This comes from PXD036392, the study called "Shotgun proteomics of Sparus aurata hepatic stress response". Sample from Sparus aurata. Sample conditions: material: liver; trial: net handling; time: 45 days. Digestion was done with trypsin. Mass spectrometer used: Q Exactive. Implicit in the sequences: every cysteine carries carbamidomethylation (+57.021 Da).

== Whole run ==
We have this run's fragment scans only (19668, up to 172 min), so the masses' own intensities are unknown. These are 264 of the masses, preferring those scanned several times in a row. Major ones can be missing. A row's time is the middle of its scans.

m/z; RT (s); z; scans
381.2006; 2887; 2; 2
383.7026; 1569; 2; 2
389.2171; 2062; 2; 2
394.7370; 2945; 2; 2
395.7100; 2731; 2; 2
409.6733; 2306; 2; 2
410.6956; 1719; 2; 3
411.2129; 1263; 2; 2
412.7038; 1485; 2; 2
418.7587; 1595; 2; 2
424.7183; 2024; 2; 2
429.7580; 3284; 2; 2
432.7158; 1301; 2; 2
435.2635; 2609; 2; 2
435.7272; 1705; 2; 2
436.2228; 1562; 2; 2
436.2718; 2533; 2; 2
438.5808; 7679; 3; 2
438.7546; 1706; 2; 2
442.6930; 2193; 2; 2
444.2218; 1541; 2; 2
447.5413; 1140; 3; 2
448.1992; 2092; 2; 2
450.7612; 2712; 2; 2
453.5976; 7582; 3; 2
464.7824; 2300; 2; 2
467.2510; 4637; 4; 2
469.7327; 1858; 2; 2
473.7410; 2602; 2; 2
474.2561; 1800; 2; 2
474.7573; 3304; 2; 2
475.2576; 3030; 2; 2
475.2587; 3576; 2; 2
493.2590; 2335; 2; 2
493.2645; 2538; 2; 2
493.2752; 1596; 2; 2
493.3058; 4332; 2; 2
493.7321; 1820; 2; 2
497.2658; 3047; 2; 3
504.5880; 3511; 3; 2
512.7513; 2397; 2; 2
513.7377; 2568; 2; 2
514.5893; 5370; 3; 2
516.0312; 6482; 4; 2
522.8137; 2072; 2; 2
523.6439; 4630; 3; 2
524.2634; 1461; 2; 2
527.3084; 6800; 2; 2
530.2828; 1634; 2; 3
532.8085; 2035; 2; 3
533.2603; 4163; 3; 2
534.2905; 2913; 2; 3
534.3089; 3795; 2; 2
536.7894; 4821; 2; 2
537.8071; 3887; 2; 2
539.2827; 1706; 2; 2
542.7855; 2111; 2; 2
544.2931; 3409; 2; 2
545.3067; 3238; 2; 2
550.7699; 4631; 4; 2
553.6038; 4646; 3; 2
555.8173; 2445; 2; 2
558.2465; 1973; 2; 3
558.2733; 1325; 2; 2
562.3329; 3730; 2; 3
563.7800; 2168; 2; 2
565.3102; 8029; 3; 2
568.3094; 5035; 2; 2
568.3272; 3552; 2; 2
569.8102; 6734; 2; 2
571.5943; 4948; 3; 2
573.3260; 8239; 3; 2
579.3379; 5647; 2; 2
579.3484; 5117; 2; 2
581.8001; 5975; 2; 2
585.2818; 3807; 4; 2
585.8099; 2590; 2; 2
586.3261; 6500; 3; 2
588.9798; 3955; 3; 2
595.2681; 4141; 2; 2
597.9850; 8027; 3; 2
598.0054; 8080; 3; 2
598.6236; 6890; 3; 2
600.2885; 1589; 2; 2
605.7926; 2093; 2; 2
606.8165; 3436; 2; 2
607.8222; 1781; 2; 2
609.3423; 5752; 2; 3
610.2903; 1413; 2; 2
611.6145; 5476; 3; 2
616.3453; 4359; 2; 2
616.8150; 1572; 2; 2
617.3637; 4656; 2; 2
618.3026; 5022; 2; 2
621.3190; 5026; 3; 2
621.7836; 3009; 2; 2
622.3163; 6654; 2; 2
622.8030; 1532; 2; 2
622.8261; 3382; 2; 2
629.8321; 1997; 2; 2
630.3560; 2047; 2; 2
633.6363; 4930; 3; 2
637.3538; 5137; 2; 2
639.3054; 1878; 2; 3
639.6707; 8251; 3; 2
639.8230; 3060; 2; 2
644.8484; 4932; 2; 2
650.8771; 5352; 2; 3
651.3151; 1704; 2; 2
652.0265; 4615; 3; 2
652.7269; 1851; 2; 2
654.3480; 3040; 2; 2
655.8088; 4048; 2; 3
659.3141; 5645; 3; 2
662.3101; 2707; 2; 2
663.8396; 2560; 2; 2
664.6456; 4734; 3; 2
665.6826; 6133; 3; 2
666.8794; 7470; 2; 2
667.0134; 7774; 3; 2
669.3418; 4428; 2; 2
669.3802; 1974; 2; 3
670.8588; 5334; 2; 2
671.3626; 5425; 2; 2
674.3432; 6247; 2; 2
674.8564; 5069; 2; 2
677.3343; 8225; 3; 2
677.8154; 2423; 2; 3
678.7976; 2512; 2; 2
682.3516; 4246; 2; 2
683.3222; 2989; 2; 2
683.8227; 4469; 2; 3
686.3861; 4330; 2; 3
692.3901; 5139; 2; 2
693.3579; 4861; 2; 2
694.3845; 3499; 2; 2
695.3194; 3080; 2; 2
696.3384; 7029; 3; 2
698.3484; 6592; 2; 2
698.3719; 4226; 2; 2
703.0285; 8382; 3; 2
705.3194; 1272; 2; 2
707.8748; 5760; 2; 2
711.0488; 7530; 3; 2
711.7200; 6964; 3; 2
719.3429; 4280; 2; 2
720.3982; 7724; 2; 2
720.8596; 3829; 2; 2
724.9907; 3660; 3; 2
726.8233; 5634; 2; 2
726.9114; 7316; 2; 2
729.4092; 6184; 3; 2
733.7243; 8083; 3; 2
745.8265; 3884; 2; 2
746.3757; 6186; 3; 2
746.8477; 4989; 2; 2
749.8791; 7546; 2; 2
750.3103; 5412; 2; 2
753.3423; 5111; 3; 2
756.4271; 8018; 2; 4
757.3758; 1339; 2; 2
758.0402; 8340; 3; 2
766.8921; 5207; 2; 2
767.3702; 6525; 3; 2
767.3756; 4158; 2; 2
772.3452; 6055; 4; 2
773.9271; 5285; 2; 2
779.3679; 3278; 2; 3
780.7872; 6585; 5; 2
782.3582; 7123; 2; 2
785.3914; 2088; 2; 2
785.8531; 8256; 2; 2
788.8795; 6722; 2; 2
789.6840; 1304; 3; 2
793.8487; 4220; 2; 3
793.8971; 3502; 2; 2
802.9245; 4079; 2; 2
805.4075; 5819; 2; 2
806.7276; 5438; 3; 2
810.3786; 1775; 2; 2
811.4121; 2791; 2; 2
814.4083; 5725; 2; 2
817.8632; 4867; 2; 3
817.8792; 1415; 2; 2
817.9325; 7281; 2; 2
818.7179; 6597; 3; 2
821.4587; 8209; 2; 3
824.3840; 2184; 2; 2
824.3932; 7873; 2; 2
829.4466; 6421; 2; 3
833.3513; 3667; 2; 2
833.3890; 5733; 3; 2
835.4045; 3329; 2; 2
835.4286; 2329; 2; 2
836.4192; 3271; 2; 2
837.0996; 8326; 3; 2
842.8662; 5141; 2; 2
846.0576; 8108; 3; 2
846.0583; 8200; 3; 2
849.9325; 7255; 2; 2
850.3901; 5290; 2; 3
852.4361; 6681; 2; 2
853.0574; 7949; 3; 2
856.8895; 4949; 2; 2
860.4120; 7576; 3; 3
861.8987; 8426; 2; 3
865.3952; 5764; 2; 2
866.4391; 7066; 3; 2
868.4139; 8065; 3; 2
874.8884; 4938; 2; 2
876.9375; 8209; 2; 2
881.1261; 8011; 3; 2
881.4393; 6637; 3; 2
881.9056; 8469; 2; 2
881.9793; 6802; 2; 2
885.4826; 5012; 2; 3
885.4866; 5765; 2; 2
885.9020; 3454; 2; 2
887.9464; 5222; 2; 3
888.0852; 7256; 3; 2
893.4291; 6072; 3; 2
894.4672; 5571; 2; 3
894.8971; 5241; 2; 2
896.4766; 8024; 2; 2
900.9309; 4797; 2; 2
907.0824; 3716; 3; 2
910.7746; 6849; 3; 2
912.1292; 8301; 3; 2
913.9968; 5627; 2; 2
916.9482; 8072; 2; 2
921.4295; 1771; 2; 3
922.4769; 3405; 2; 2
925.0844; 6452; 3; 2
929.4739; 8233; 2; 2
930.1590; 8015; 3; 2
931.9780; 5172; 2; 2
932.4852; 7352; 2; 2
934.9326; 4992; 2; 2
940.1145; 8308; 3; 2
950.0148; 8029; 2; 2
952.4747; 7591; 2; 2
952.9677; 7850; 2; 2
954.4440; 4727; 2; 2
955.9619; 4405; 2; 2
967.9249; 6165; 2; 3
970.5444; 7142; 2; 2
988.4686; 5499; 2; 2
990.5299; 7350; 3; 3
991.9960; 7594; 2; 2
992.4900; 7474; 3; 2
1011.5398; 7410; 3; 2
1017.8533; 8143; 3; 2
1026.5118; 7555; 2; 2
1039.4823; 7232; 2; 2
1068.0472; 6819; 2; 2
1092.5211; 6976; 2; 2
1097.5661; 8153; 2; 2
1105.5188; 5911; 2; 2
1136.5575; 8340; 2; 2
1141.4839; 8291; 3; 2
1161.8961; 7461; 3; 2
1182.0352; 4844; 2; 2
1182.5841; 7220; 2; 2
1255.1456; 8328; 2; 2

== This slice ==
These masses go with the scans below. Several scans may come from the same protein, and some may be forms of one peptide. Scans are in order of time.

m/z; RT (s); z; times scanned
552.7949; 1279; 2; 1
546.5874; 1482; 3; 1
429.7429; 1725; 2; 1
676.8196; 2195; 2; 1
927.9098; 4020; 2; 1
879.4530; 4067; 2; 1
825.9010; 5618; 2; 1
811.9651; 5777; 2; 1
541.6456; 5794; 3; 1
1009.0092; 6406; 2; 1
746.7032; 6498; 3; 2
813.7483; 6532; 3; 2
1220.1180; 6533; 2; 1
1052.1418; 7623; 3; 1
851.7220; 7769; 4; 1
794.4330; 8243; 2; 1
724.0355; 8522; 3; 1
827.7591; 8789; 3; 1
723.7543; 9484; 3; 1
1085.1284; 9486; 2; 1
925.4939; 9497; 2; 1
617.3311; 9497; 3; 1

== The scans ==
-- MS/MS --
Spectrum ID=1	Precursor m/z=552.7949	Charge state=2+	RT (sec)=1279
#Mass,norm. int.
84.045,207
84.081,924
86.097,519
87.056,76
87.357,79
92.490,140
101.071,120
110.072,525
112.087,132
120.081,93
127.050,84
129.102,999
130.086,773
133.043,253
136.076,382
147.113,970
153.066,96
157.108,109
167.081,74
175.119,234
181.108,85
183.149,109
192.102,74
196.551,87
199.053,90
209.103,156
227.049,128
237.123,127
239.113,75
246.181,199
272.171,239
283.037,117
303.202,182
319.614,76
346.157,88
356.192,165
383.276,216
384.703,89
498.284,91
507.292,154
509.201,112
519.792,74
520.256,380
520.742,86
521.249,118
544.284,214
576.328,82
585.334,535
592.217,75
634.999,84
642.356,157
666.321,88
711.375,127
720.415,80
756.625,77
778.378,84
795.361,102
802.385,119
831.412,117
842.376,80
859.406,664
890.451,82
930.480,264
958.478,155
Explained peaks:
immonium K-NH3: 84.081
immonium L/I: 86.097
immonium R-NH3: 112.087
y(1)-H2O: 129.102
y(1)-NH3: 130.086
immonium C(cam): 133.043
y(1): 147.113
y(2): 246.181
y(3): 303.202
b(3): 383.276
y(5): 520.256
precursor-NH3++: 544.284
b(5): 585.334
b(6): 642.356
b(7): 802.385
a(8): 831.412
b(8)-NH3: 842.376
b(8): 859.406
a(9): 930.480
b(9): 958.478
Call: RLISDGCGVK
Confidence: 0.99
Source protein: Ribosomal protein L10 (RPL10L, A0A671XXB7)

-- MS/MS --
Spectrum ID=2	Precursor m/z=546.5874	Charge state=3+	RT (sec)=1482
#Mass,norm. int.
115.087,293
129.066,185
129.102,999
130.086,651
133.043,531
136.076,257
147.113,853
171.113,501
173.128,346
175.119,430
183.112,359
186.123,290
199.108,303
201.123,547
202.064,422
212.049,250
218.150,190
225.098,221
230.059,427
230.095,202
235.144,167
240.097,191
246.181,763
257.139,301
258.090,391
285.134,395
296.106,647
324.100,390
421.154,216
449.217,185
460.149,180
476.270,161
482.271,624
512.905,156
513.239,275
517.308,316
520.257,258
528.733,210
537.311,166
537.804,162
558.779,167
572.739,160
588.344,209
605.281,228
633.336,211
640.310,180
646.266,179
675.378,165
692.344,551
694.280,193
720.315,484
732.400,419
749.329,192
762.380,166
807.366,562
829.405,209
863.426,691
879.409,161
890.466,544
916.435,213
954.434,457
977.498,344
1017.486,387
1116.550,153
Explained peaks:
y(1)-H2O: 129.102
y(1)-NH3: 130.086
immonium C(cam): 133.043
immonium Y: 136.076
y(1): 147.113
a(2): 171.113
b(2): 199.108
y(2): 246.181
PCY internal: 421.154
y(4): 476.270
y(13)+++: 512.905
y(13)+++ isotope: 513.239
y(10)++: 558.779
b(10)-H2O++: 572.739
y(11)++: 640.310
y(6): 692.344
y(7): 829.405
y(8): 916.435
y(9): 1017.486
y(10): 1116.550
Call: TPCYVTSHSETEVK
Confidence: 0.99
Source protein: a variant or close relative of Betaine--homocysteine S-methyltransferase 1-like (LOC115582329, A0A671UZA2)

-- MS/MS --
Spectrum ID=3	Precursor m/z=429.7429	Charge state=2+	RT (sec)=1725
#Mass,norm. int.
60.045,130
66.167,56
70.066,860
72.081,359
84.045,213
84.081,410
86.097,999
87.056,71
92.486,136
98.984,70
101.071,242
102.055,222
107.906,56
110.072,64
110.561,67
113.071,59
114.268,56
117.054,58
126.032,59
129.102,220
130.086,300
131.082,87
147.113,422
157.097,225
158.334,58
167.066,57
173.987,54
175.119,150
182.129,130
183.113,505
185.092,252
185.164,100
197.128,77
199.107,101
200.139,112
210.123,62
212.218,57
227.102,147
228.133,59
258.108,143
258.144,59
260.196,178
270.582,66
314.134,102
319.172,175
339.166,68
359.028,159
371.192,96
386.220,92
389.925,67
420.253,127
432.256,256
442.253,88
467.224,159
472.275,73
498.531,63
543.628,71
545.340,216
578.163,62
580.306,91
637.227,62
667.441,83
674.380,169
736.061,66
Explained peaks: none
Call: no peptide assigned

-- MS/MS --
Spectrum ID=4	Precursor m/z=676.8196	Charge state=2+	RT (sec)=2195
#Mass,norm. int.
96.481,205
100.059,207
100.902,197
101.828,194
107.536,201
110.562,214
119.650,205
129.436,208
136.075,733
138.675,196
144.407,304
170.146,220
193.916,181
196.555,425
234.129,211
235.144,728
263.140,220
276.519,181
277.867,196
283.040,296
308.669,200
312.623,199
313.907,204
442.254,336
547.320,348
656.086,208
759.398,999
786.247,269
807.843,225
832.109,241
Explained peaks:
immonium Y: 136.075
a(2): 235.144
b(2): 263.140
y(5): 547.320
y(7): 759.398
Call: VYESDPDASTLR
Confidence: 0.90
Source protein: DEAQ-box RNA dependent ATPase 1 (DQX1, A0A671YA70)

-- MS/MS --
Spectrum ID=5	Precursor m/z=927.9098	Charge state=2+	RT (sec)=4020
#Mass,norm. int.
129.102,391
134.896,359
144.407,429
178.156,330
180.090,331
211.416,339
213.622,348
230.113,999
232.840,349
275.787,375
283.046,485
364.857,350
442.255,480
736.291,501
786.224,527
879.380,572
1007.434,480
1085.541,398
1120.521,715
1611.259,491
Explained peaks:
y(1)-H2O: 129.102
b(2): 230.113
y(7): 879.380
y(8): 1007.434
y(9): 1120.521
Call: TQFDQDLQNCNALCK
Confidence: 0.90
Source protein: Tetraspanin 31 (TSPAN31, A0A671V221)

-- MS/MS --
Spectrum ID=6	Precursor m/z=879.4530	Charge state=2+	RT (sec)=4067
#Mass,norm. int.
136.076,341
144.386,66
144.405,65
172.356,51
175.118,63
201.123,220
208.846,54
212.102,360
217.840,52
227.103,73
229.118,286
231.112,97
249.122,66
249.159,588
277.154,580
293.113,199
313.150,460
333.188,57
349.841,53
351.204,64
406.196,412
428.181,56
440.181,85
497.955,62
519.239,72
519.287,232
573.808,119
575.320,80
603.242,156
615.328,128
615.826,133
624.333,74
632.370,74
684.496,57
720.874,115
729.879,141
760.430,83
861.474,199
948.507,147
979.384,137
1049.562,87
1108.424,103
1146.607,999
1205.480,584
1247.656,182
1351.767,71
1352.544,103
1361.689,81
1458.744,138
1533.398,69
Explained peaks:
y(1): 175.118
a(2): 201.123
PN internal: 212.102
b(2): 229.118
PNT internal: 313.150
y(3): 333.188
y(5): 519.287
y(11)++: 573.808
y(12)-H2O++: 615.328
y(12)-H2O++ isotope: 615.826
y(12)++: 624.333
y(6): 632.370
y(14)-H2O++: 720.874
y(14)++: 729.879
y(7): 760.430
y(8): 861.474
y(9): 948.507
y(10): 1049.562
y(11): 1146.607
y(12): 1247.656
y(13): 1361.689
y(14): 1458.744
Call: DLAPNTPTSTQISVTGR
Confidence: 0.99
Source protein: Complement C3-like (LOC115582874, A0A671YQN5)
Further peaks fit a co-eluting peptide: IYEFPETDDEEENK [z=2] - b(2) 277.154, b(3) 406.196, y(4) 519.239, y(8) 979.384, y(9) 1108.424, y(10) 1205.480, y(11) 1352.544

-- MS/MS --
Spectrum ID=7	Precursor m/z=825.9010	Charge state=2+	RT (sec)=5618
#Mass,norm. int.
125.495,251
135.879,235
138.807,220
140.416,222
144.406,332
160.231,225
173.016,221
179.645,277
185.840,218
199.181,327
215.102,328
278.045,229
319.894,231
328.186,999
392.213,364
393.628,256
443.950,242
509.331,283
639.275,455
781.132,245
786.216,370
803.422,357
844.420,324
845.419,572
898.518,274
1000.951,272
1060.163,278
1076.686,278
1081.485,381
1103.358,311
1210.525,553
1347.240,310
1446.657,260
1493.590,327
Explained peaks:
b(2): 215.102
b(3): 328.186
y(4): 392.213
y(6): 639.275
y(10): 1081.485
y(11): 1210.525
Call: VDLIEEVDVCSSASK
Confidence: 0.90
Source protein: Complement C3-like (LOC115582874, A0A671YQN5)

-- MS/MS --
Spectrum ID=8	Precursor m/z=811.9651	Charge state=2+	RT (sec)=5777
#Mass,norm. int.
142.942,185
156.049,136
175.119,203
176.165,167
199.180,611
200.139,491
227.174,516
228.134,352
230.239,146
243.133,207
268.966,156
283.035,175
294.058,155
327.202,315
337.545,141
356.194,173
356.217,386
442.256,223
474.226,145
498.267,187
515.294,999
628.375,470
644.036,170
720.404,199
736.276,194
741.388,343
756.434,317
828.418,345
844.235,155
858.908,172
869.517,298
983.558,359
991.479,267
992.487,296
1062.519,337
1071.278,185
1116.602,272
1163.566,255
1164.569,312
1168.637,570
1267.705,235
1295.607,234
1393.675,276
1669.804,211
Explained peaks:
y(1): 175.119
a(2): 199.180
b(2): 227.174
IE internal: 243.133
QNL internal: 356.194
b(3): 356.217
y(5)-NH3: 498.267
y(5): 515.294
y(6): 628.375
y(7): 756.434
y(8): 869.517
y(9): 983.558
y(11): 1168.637
y(12): 1267.705
Call: IIEVGQNLQIPSGVR
Confidence: 0.99
Source protein: Dihydropyrimidinase (DPYS, A0A671VFD2)
Further peaks fit a co-eluting peptide: NLVMTAYSPLGSPDR [z=2] - b(2) 228.134, b(3) 327.202, y(4) 474.226, y(7) 741.388, y(8) 828.418, y(9) 991.479, y(10) 1062.519, y(11) 1163.566, y(13) 1393.675

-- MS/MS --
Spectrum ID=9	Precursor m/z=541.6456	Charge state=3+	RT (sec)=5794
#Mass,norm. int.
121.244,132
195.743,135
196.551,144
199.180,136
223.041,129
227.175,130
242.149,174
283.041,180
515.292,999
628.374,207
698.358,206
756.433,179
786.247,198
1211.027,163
The same neutral mass as scan 8, in a different charge state and at about the same time. The peaks in common include that scan's b(2), y(5), y(6) and y(7).
Explained peaks:
a(2): 199.180
b(2): 227.175
LQ internal: 242.149
y(5): 515.292
y(6): 628.374
y(7): 756.433
Call: IIEVGQNLQIPSGVR
Confidence: 0.90
Source protein: Dihydropyrimidinase (DPYS, A0A671VFD2)

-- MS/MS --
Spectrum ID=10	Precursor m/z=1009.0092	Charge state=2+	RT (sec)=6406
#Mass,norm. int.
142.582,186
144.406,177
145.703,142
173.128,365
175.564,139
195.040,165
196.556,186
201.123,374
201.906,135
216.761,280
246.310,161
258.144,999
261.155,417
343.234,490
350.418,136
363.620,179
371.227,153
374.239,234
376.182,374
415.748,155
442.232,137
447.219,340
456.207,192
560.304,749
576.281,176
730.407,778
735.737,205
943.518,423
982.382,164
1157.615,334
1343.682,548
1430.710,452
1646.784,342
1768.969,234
Explained peaks:
a(2): 173.128
b(2): 201.123
b(3): 258.144
y(3): 261.155
a(4): 343.234
b(4): 371.227
y(4): 376.182
y(5): 447.219
y(6): 560.304
y(8): 730.407
y(10): 943.518
y(12): 1157.615
y(14): 1343.682
y(15): 1430.710
y(17): 1646.784
Call: SLGLSESGEDVNVGILADGGK
Confidence: 0.99
Source protein: Protein disulfide-isomerase A4 (PDIA4, A0A671WKI0)

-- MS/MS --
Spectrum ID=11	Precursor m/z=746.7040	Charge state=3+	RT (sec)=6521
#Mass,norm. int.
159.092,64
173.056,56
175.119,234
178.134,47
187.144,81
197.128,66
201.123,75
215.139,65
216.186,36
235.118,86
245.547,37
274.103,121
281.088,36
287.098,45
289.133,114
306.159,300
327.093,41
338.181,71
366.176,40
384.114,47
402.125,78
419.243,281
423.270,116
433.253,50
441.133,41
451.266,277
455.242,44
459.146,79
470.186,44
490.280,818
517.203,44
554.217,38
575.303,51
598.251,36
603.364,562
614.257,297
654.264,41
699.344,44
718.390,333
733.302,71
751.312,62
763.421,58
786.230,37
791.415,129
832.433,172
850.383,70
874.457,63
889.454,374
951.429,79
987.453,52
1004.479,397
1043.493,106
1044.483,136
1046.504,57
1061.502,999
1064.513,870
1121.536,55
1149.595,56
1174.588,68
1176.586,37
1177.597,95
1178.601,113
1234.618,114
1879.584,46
Explained peaks:
immonium W: 159.092
GD internal: 173.056
y(1): 175.119
a(2): 187.144
b(2)-H2O: 197.128
TV internal: 201.123
b(2): 215.139
HP internal: 235.118
TGD internal: 274.103
N[+0.9840]GN internal: 287.098
y(2)-NH3: 289.133
y(2): 306.159
TVH internal: 338.181
N[+0.9840]GND internal: 402.125
y(3): 419.243
a(4): 423.270
b(4)-H2O: 433.253
b(4): 451.266
y(4): 490.280
y(5): 603.364
PGWTGD internal: 614.257
y(6): 718.390
a(7): 763.421
b(7): 791.415
y(7): 832.433
b(8)-H2O: 874.457
y(8): 889.454
y(9)-NH3: 987.453
y(9): 1004.479
y(10)-H2O: 1043.493
y(10)-NH3: 1044.483
b(10)-H2O: 1046.504
y(10): 1061.502
b(10): 1064.513
y(11): 1174.588
b(11): 1177.597
b(11) isotope: 1178.601
b(12): 1234.618
Call: ITVHPGWTGDLGN[+0.9840]GNDIAIMR
Confidence: 0.99
Source protein: Elastase-1-like (LOC115570425, A0A671XNM8)

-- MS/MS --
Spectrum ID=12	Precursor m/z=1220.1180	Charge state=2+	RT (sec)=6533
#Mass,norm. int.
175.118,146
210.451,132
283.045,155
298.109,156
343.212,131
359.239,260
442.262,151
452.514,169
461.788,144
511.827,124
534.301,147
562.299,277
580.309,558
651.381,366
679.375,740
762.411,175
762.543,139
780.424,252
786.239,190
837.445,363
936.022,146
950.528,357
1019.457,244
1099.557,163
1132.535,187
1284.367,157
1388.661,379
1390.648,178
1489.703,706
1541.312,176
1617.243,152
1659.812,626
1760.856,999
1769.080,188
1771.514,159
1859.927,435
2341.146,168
Explained peaks:
y(1): 175.118
y(3): 359.239
b(5)-H2O: 562.299
b(5): 580.309
a(6): 651.381
b(6): 679.375
b(7)-H2O: 762.411
b(7): 780.424
b(8): 837.445
b(9): 950.528
y(9): 1019.457
y(10): 1132.535
y(13): 1388.661
y(14): 1489.703
y(16): 1659.812
y(17): 1760.856
y(18): 1859.927
Call: LELSHVTGITGAQINEAACDLAR
Confidence: 0.90
Source protein: Betaine--homocysteine S-methyltransferase 1-like (LOC115582329, A0A671UZA2)

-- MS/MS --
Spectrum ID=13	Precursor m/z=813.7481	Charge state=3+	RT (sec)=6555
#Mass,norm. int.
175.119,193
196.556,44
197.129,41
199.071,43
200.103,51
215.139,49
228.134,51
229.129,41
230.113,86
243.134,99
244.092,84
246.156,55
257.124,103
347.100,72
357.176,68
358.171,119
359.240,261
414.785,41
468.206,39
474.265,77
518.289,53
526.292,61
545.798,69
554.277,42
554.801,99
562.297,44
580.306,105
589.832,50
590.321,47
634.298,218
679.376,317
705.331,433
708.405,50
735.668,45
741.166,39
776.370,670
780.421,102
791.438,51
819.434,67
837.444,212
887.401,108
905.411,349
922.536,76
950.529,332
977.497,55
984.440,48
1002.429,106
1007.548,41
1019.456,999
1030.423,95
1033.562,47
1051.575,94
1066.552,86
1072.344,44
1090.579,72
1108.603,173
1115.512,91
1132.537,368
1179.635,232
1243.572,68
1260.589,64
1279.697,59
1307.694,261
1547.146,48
Same neutral mass as scan 12, at another charge and at about the same time. The peaks in common include scan 12's b(6), b(7), b(8), b(9), y(1), y(3), y(9) and y(10).
Explained peaks:
y(1): 175.119
AQ internal: 200.103
a(2): 215.139
IN internal: 228.134
y(2)-NH3: 229.129
TGA internal: 230.113
b(2): 243.134
NE internal: 244.092
y(2): 246.156
GAQ internal: 257.124
ACD internal: 347.100
INE internal: 357.176
TGAQ internal: 358.171
y(3): 359.240
y(4): 474.265
b(10)++: 526.292
b(11)-H2O++: 545.798
b(11)++: 554.801
b(5)-H2O: 562.297
b(5): 580.306
b(12)++: 590.321
y(5): 634.298
b(6): 679.376
y(6): 705.331
y(7): 776.370
b(7): 780.421
b(8)-H2O: 819.434
b(8): 837.444
y(8)-H2O: 887.401
y(8): 905.411
a(9): 922.536
b(9): 950.529
y(9)-NH3: 1002.429
y(9): 1019.456
b(10)-H2O: 1033.562
b(10): 1051.575
b(11)-H2O: 1090.579
b(11): 1108.603
y(10)-NH3: 1115.512
y(10): 1132.537
b(12): 1179.635
y(11)-NH3: 1243.572
y(11): 1260.589
a(13): 1279.697
b(13): 1307.694
Call: LELSHVTGITGAQINEAACDLAR
Confidence: 0.99
Source protein: Betaine--homocysteine S-methyltransferase 1-like (LOC115582329, A0A671UZA2)

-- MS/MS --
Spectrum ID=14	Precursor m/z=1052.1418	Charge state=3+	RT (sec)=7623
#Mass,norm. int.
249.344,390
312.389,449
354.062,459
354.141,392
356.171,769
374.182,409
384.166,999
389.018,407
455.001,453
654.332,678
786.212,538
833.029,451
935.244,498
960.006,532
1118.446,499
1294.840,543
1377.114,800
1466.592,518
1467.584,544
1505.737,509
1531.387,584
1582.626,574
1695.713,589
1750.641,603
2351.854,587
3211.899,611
Explained peaks:
b(4)-H2O: 384.166
y(6): 654.332
y(26)++: 1377.114
y(14): 1466.592
y(14) isotope: 1467.584
Call: GGTWPSAYLSVQNVIDCGGAGSCYGGDHLR
Confidence: 0.60
Source protein: a variant or close relative of Cathepsin Z (CTSZ, A0A671YI65), if the peptide is right

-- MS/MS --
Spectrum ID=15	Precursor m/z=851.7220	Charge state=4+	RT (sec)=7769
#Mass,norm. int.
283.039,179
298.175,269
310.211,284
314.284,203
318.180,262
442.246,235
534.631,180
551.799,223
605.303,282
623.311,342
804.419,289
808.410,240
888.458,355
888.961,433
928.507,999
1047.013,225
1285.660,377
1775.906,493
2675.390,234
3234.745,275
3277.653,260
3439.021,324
Explained peaks: none
Call: no peptide assigned

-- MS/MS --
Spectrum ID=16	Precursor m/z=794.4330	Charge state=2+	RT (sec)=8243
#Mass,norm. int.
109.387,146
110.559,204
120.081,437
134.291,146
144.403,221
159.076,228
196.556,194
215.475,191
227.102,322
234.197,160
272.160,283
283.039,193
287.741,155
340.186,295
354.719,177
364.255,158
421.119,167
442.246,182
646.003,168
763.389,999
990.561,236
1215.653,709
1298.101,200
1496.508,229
Explained peaks:
immonium F: 120.081
b(2): 159.076
PE internal: 227.102
b(3): 272.160
PEL internal: 340.186
y(6): 763.389
y(10): 1215.653
Call: SALTPELIPALCFR
Confidence: 0.90
Source protein: Family with sequence similarity 120 member C (FAM120C, A0A671VDP7)

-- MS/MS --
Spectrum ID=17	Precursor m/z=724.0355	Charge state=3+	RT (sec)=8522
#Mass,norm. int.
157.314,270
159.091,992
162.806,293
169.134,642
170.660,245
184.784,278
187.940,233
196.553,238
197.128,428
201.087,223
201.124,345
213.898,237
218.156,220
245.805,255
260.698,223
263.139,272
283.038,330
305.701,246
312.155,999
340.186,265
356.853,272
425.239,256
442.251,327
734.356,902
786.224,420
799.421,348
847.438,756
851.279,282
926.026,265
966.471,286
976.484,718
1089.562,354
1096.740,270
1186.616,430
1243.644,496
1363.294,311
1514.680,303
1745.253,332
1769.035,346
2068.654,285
Explained peaks:
immonium W: 159.091
a(2): 169.134
b(2): 197.128
LS internal: 201.124
b(3): 312.155
PLE internal: 340.186
b(4): 425.239
y(6): 734.356
y(7): 847.438
b(9)-H2O: 966.471
y(8): 976.484
y(9): 1089.562
y(10): 1186.616
y(11): 1243.644
Call: PVDLSQWTGPLELTEVEEK
Confidence: 0.99
Source protein: Phosphatidylethanolamine binding protein 1 (pebp1, A0A671XG20)

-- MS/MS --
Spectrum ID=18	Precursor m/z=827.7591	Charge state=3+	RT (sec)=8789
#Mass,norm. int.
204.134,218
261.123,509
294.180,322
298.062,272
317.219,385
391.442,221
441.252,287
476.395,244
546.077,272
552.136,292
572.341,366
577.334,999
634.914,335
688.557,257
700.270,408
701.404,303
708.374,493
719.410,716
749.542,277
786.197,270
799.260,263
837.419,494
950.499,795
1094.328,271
Explained peaks:
y(2): 204.134
PY internal: 261.123
y(3): 317.219
b(4)-H2O: 441.252
PLTFI internal: 572.341
y(5): 577.334
PEANCQ internal: 700.270
b(6)-H2O: 701.404
y(6): 708.374
b(6): 719.410
y(7): 837.419
y(8): 950.499
Call: FPLTFIPEANCQILEMPYIGK
Confidence: 0.90
Source protein: Leukocyte elastase inhibitor (LOC115569725, A0A671Z3L5)

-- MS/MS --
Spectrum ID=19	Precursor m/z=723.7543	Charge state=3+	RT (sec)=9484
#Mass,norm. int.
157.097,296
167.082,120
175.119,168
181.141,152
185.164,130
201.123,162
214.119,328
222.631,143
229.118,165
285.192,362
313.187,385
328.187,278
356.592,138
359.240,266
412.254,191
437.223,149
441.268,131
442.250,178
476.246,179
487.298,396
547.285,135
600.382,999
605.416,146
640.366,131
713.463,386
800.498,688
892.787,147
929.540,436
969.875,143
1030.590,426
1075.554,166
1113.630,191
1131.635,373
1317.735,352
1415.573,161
Explained peaks:
b(2): 157.097
y(1): 175.119
VT internal: 201.123
b(3): 214.119
LD internal: 229.118
a(4): 285.192
b(4): 313.187
VLD internal: 328.187
y(3): 359.240
b(5): 412.254
VLDI internal: 441.268
y(4): 487.298
y(5): 600.382
b(7): 640.366
y(6): 713.463
y(7): 800.498
y(8): 929.540
y(9): 1030.590
y(10)-H2O: 1113.630
y(10): 1131.635
y(12): 1317.735
Call: GVGVVLDIVSVTTESLLQALR
Confidence: 0.99
Source protein: glucuronosyltransferase (LOC115573261, A0A671YTP2)

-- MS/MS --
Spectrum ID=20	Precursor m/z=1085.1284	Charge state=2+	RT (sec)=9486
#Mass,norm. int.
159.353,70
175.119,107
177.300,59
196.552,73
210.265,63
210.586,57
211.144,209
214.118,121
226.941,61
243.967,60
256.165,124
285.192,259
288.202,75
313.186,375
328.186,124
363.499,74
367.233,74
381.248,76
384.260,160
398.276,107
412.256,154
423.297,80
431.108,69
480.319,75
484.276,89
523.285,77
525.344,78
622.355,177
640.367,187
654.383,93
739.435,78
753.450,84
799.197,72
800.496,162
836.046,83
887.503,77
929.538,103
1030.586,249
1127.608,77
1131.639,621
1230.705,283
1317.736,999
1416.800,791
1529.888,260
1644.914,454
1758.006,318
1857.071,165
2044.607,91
The same neutral mass as scan 19, in a different charge state and at about the same time. Recurring here: that scan's b(5), b(7), y(1), y(7), y(8), y(9), y(10) and y(12).
Explained peaks:
y(1): 175.119
b(3): 214.118
VGV internal: 256.165
a(4): 285.192
y(2): 288.202
b(4): 313.186
VLD internal: 328.186
a(5): 384.260
b(5): 412.256
b(6): 525.344
b(7)-H2O: 622.355
b(7): 640.367
b(8): 753.450
y(7): 800.496
y(8): 929.538
y(9): 1030.586
y(10): 1131.639
y(11): 1230.705
y(12): 1317.736
y(13): 1416.800
y(14): 1529.888
y(15): 1644.914
y(16): 1758.006
y(17): 1857.071
Call: GVGVVLDIVSVTTESLLQALR
Confidence: 0.99
Source protein: glucuronosyltransferase (LOC115573261, A0A671YTP2)

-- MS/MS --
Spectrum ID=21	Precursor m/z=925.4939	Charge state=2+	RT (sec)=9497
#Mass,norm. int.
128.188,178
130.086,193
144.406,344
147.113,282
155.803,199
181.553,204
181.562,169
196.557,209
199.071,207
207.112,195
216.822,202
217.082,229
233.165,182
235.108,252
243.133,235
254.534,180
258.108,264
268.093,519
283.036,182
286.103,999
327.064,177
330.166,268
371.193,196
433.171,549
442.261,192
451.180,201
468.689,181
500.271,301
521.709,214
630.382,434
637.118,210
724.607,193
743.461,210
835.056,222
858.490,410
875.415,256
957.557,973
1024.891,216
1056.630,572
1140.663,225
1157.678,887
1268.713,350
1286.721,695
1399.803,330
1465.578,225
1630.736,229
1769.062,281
Explained peaks:
y(1)-NH3: 130.086
y(1): 147.113
b(2)-H2O: 199.071
SF-CO internal: 207.112
b(2): 217.082
SF internal: 235.108
LE internal: 243.133
QE internal: 258.108
b(3)-H2O: 286.103
ETV internal: 330.166
IQE internal: 371.193
b(4)-H2O: 433.171
b(4): 451.180
y(4)-NH3: 500.271
y(5): 630.382
y(6): 743.461
y(7): 858.490
b(8)-H2O: 875.415
y(8): 957.557
y(9): 1056.630
y(10): 1157.678
y(11)-H2O: 1268.713
y(11): 1286.721
y(12): 1399.803
Call: DTSFLETVVDIIQELK
Confidence: 0.99
Source protein: Pyridoxal kinase (PDXK, A0A671XFZ4)

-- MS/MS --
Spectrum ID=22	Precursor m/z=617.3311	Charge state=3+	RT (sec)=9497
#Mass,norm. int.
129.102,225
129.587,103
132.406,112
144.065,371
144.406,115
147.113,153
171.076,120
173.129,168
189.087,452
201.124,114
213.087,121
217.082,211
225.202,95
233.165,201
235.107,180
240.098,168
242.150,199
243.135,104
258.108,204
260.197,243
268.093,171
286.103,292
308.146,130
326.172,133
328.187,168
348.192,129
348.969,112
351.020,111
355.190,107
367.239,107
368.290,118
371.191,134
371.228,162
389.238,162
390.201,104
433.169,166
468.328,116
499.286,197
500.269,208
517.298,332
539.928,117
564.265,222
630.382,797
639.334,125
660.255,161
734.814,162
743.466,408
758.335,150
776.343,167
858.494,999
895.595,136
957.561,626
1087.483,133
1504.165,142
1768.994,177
The same neutral mass as scan 21, in a different charge state and at about the same time. The peaks in common include scan 21's b(2), y(1), y(5), y(6), y(7) and y(8).
Explained peaks:
y(1)-H2O: 129.102
y(1): 147.113
TV-CO internal: 173.129
a(2): 189.087
TV internal: 201.124
b(2): 217.082
SF internal: 235.107
QE-H2O internal: 240.098
IQ internal: 242.150
LE internal: 243.135
QE internal: 258.108
y(2): 260.197
b(3)-H2O: 286.103
VDI internal: 328.187
SFL internal: 348.192
IQE internal: 371.191
y(3)-H2O: 371.228
y(3): 389.238
FLE internal: 390.201
b(4)-H2O: 433.169
y(4)-H2O: 499.286
y(4)-NH3: 500.269
y(4): 517.298
b(5): 564.265
y(5): 630.382
y(6): 743.466
b(7)-H2O: 776.343
y(7): 858.494
y(8): 957.561
Call: DTSFLETVVDIIQELK
Confidence: 0.99
Source protein: Pyridoxal kinase (PDXK, A0A671XFZ4)

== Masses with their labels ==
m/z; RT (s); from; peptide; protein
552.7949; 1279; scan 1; RLISDGCGVK; RPL10L
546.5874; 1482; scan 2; TPCYVTSHSETEVK; a variant or close relative of Betaine--homocysteine S-methyltransferase 1-like (A0A671UZA2)
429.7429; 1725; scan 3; unknown; -
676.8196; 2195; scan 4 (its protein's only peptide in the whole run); VYESDPDASTLR; DQX1 (rests on one peptide)
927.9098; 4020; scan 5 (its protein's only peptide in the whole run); TQFDQDLQNCNALCK; TSPAN31 (rests on one peptide)
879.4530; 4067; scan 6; DLAPNTPTSTQISVTGR; Complement C3-like (A0A671YQN5)
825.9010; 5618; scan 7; VDLIEEVDVCSSASK; Complement C3-like (A0A671YQN5)
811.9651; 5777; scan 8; IIEVGQNLQIPSGVR; DPYS
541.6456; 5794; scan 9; IIEVGQNLQIPSGVR; DPYS
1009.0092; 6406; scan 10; SLGLSESGEDVNVGILADGGK; PDIA4
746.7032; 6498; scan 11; ITVHPGWTGDLGN[+0.9840]GNDIAIMR; Elastase-1-like (A0A671XNM8)
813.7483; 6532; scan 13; LELSHVTGITGAQINEAACDLAR; Betaine--homocysteine S-methyltransferase 1-like (A0A671UZA2)
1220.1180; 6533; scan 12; LELSHVTGITGAQINEAACDLAR; Betaine--homocysteine S-methyltransferase 1-like (A0A671UZA2)
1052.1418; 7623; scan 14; GGTWPSAYLSVQNVIDCGGAGSCYGGDHLR (uncertain); a variant or close relative of CTSZ, if the peptide is right
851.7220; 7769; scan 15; unknown; -
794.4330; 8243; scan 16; SALTPELIPALCFR; FAM120C
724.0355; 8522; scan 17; PVDLSQWTGPLELTEVEEK; pebp1
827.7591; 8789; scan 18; FPLTFIPEANCQILEMPYIGK; Leukocyte elastase inhibitor (A0A671Z3L5)
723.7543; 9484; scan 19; GVGVVLDIVSVTTESLLQALR; glucuronosyltransferase (A0A671YTP2)
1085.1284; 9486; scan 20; GVGVVLDIVSVTTESLLQALR; glucuronosyltransferase (A0A671YTP2)
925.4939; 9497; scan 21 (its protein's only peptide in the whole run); DTSFLETVVDIIQELK; PDXK (rests on one peptide)
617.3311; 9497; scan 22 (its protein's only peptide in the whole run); DTSFLETVVDIIQELK; PDXK (rests on one peptide)

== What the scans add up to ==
- Scans 2, 12 and 13: 2 peptides of Betaine--homocysteine S-methyltransferase 1-like (LOC115582329, A0A671UZA2) or of its close relatives.
- Scans 6 and 7: 2 peptides of Complement C3-like (LOC115582874, A0A671YQN5). These scans cover residues 861-875 and 966-982 of its 1660 residues.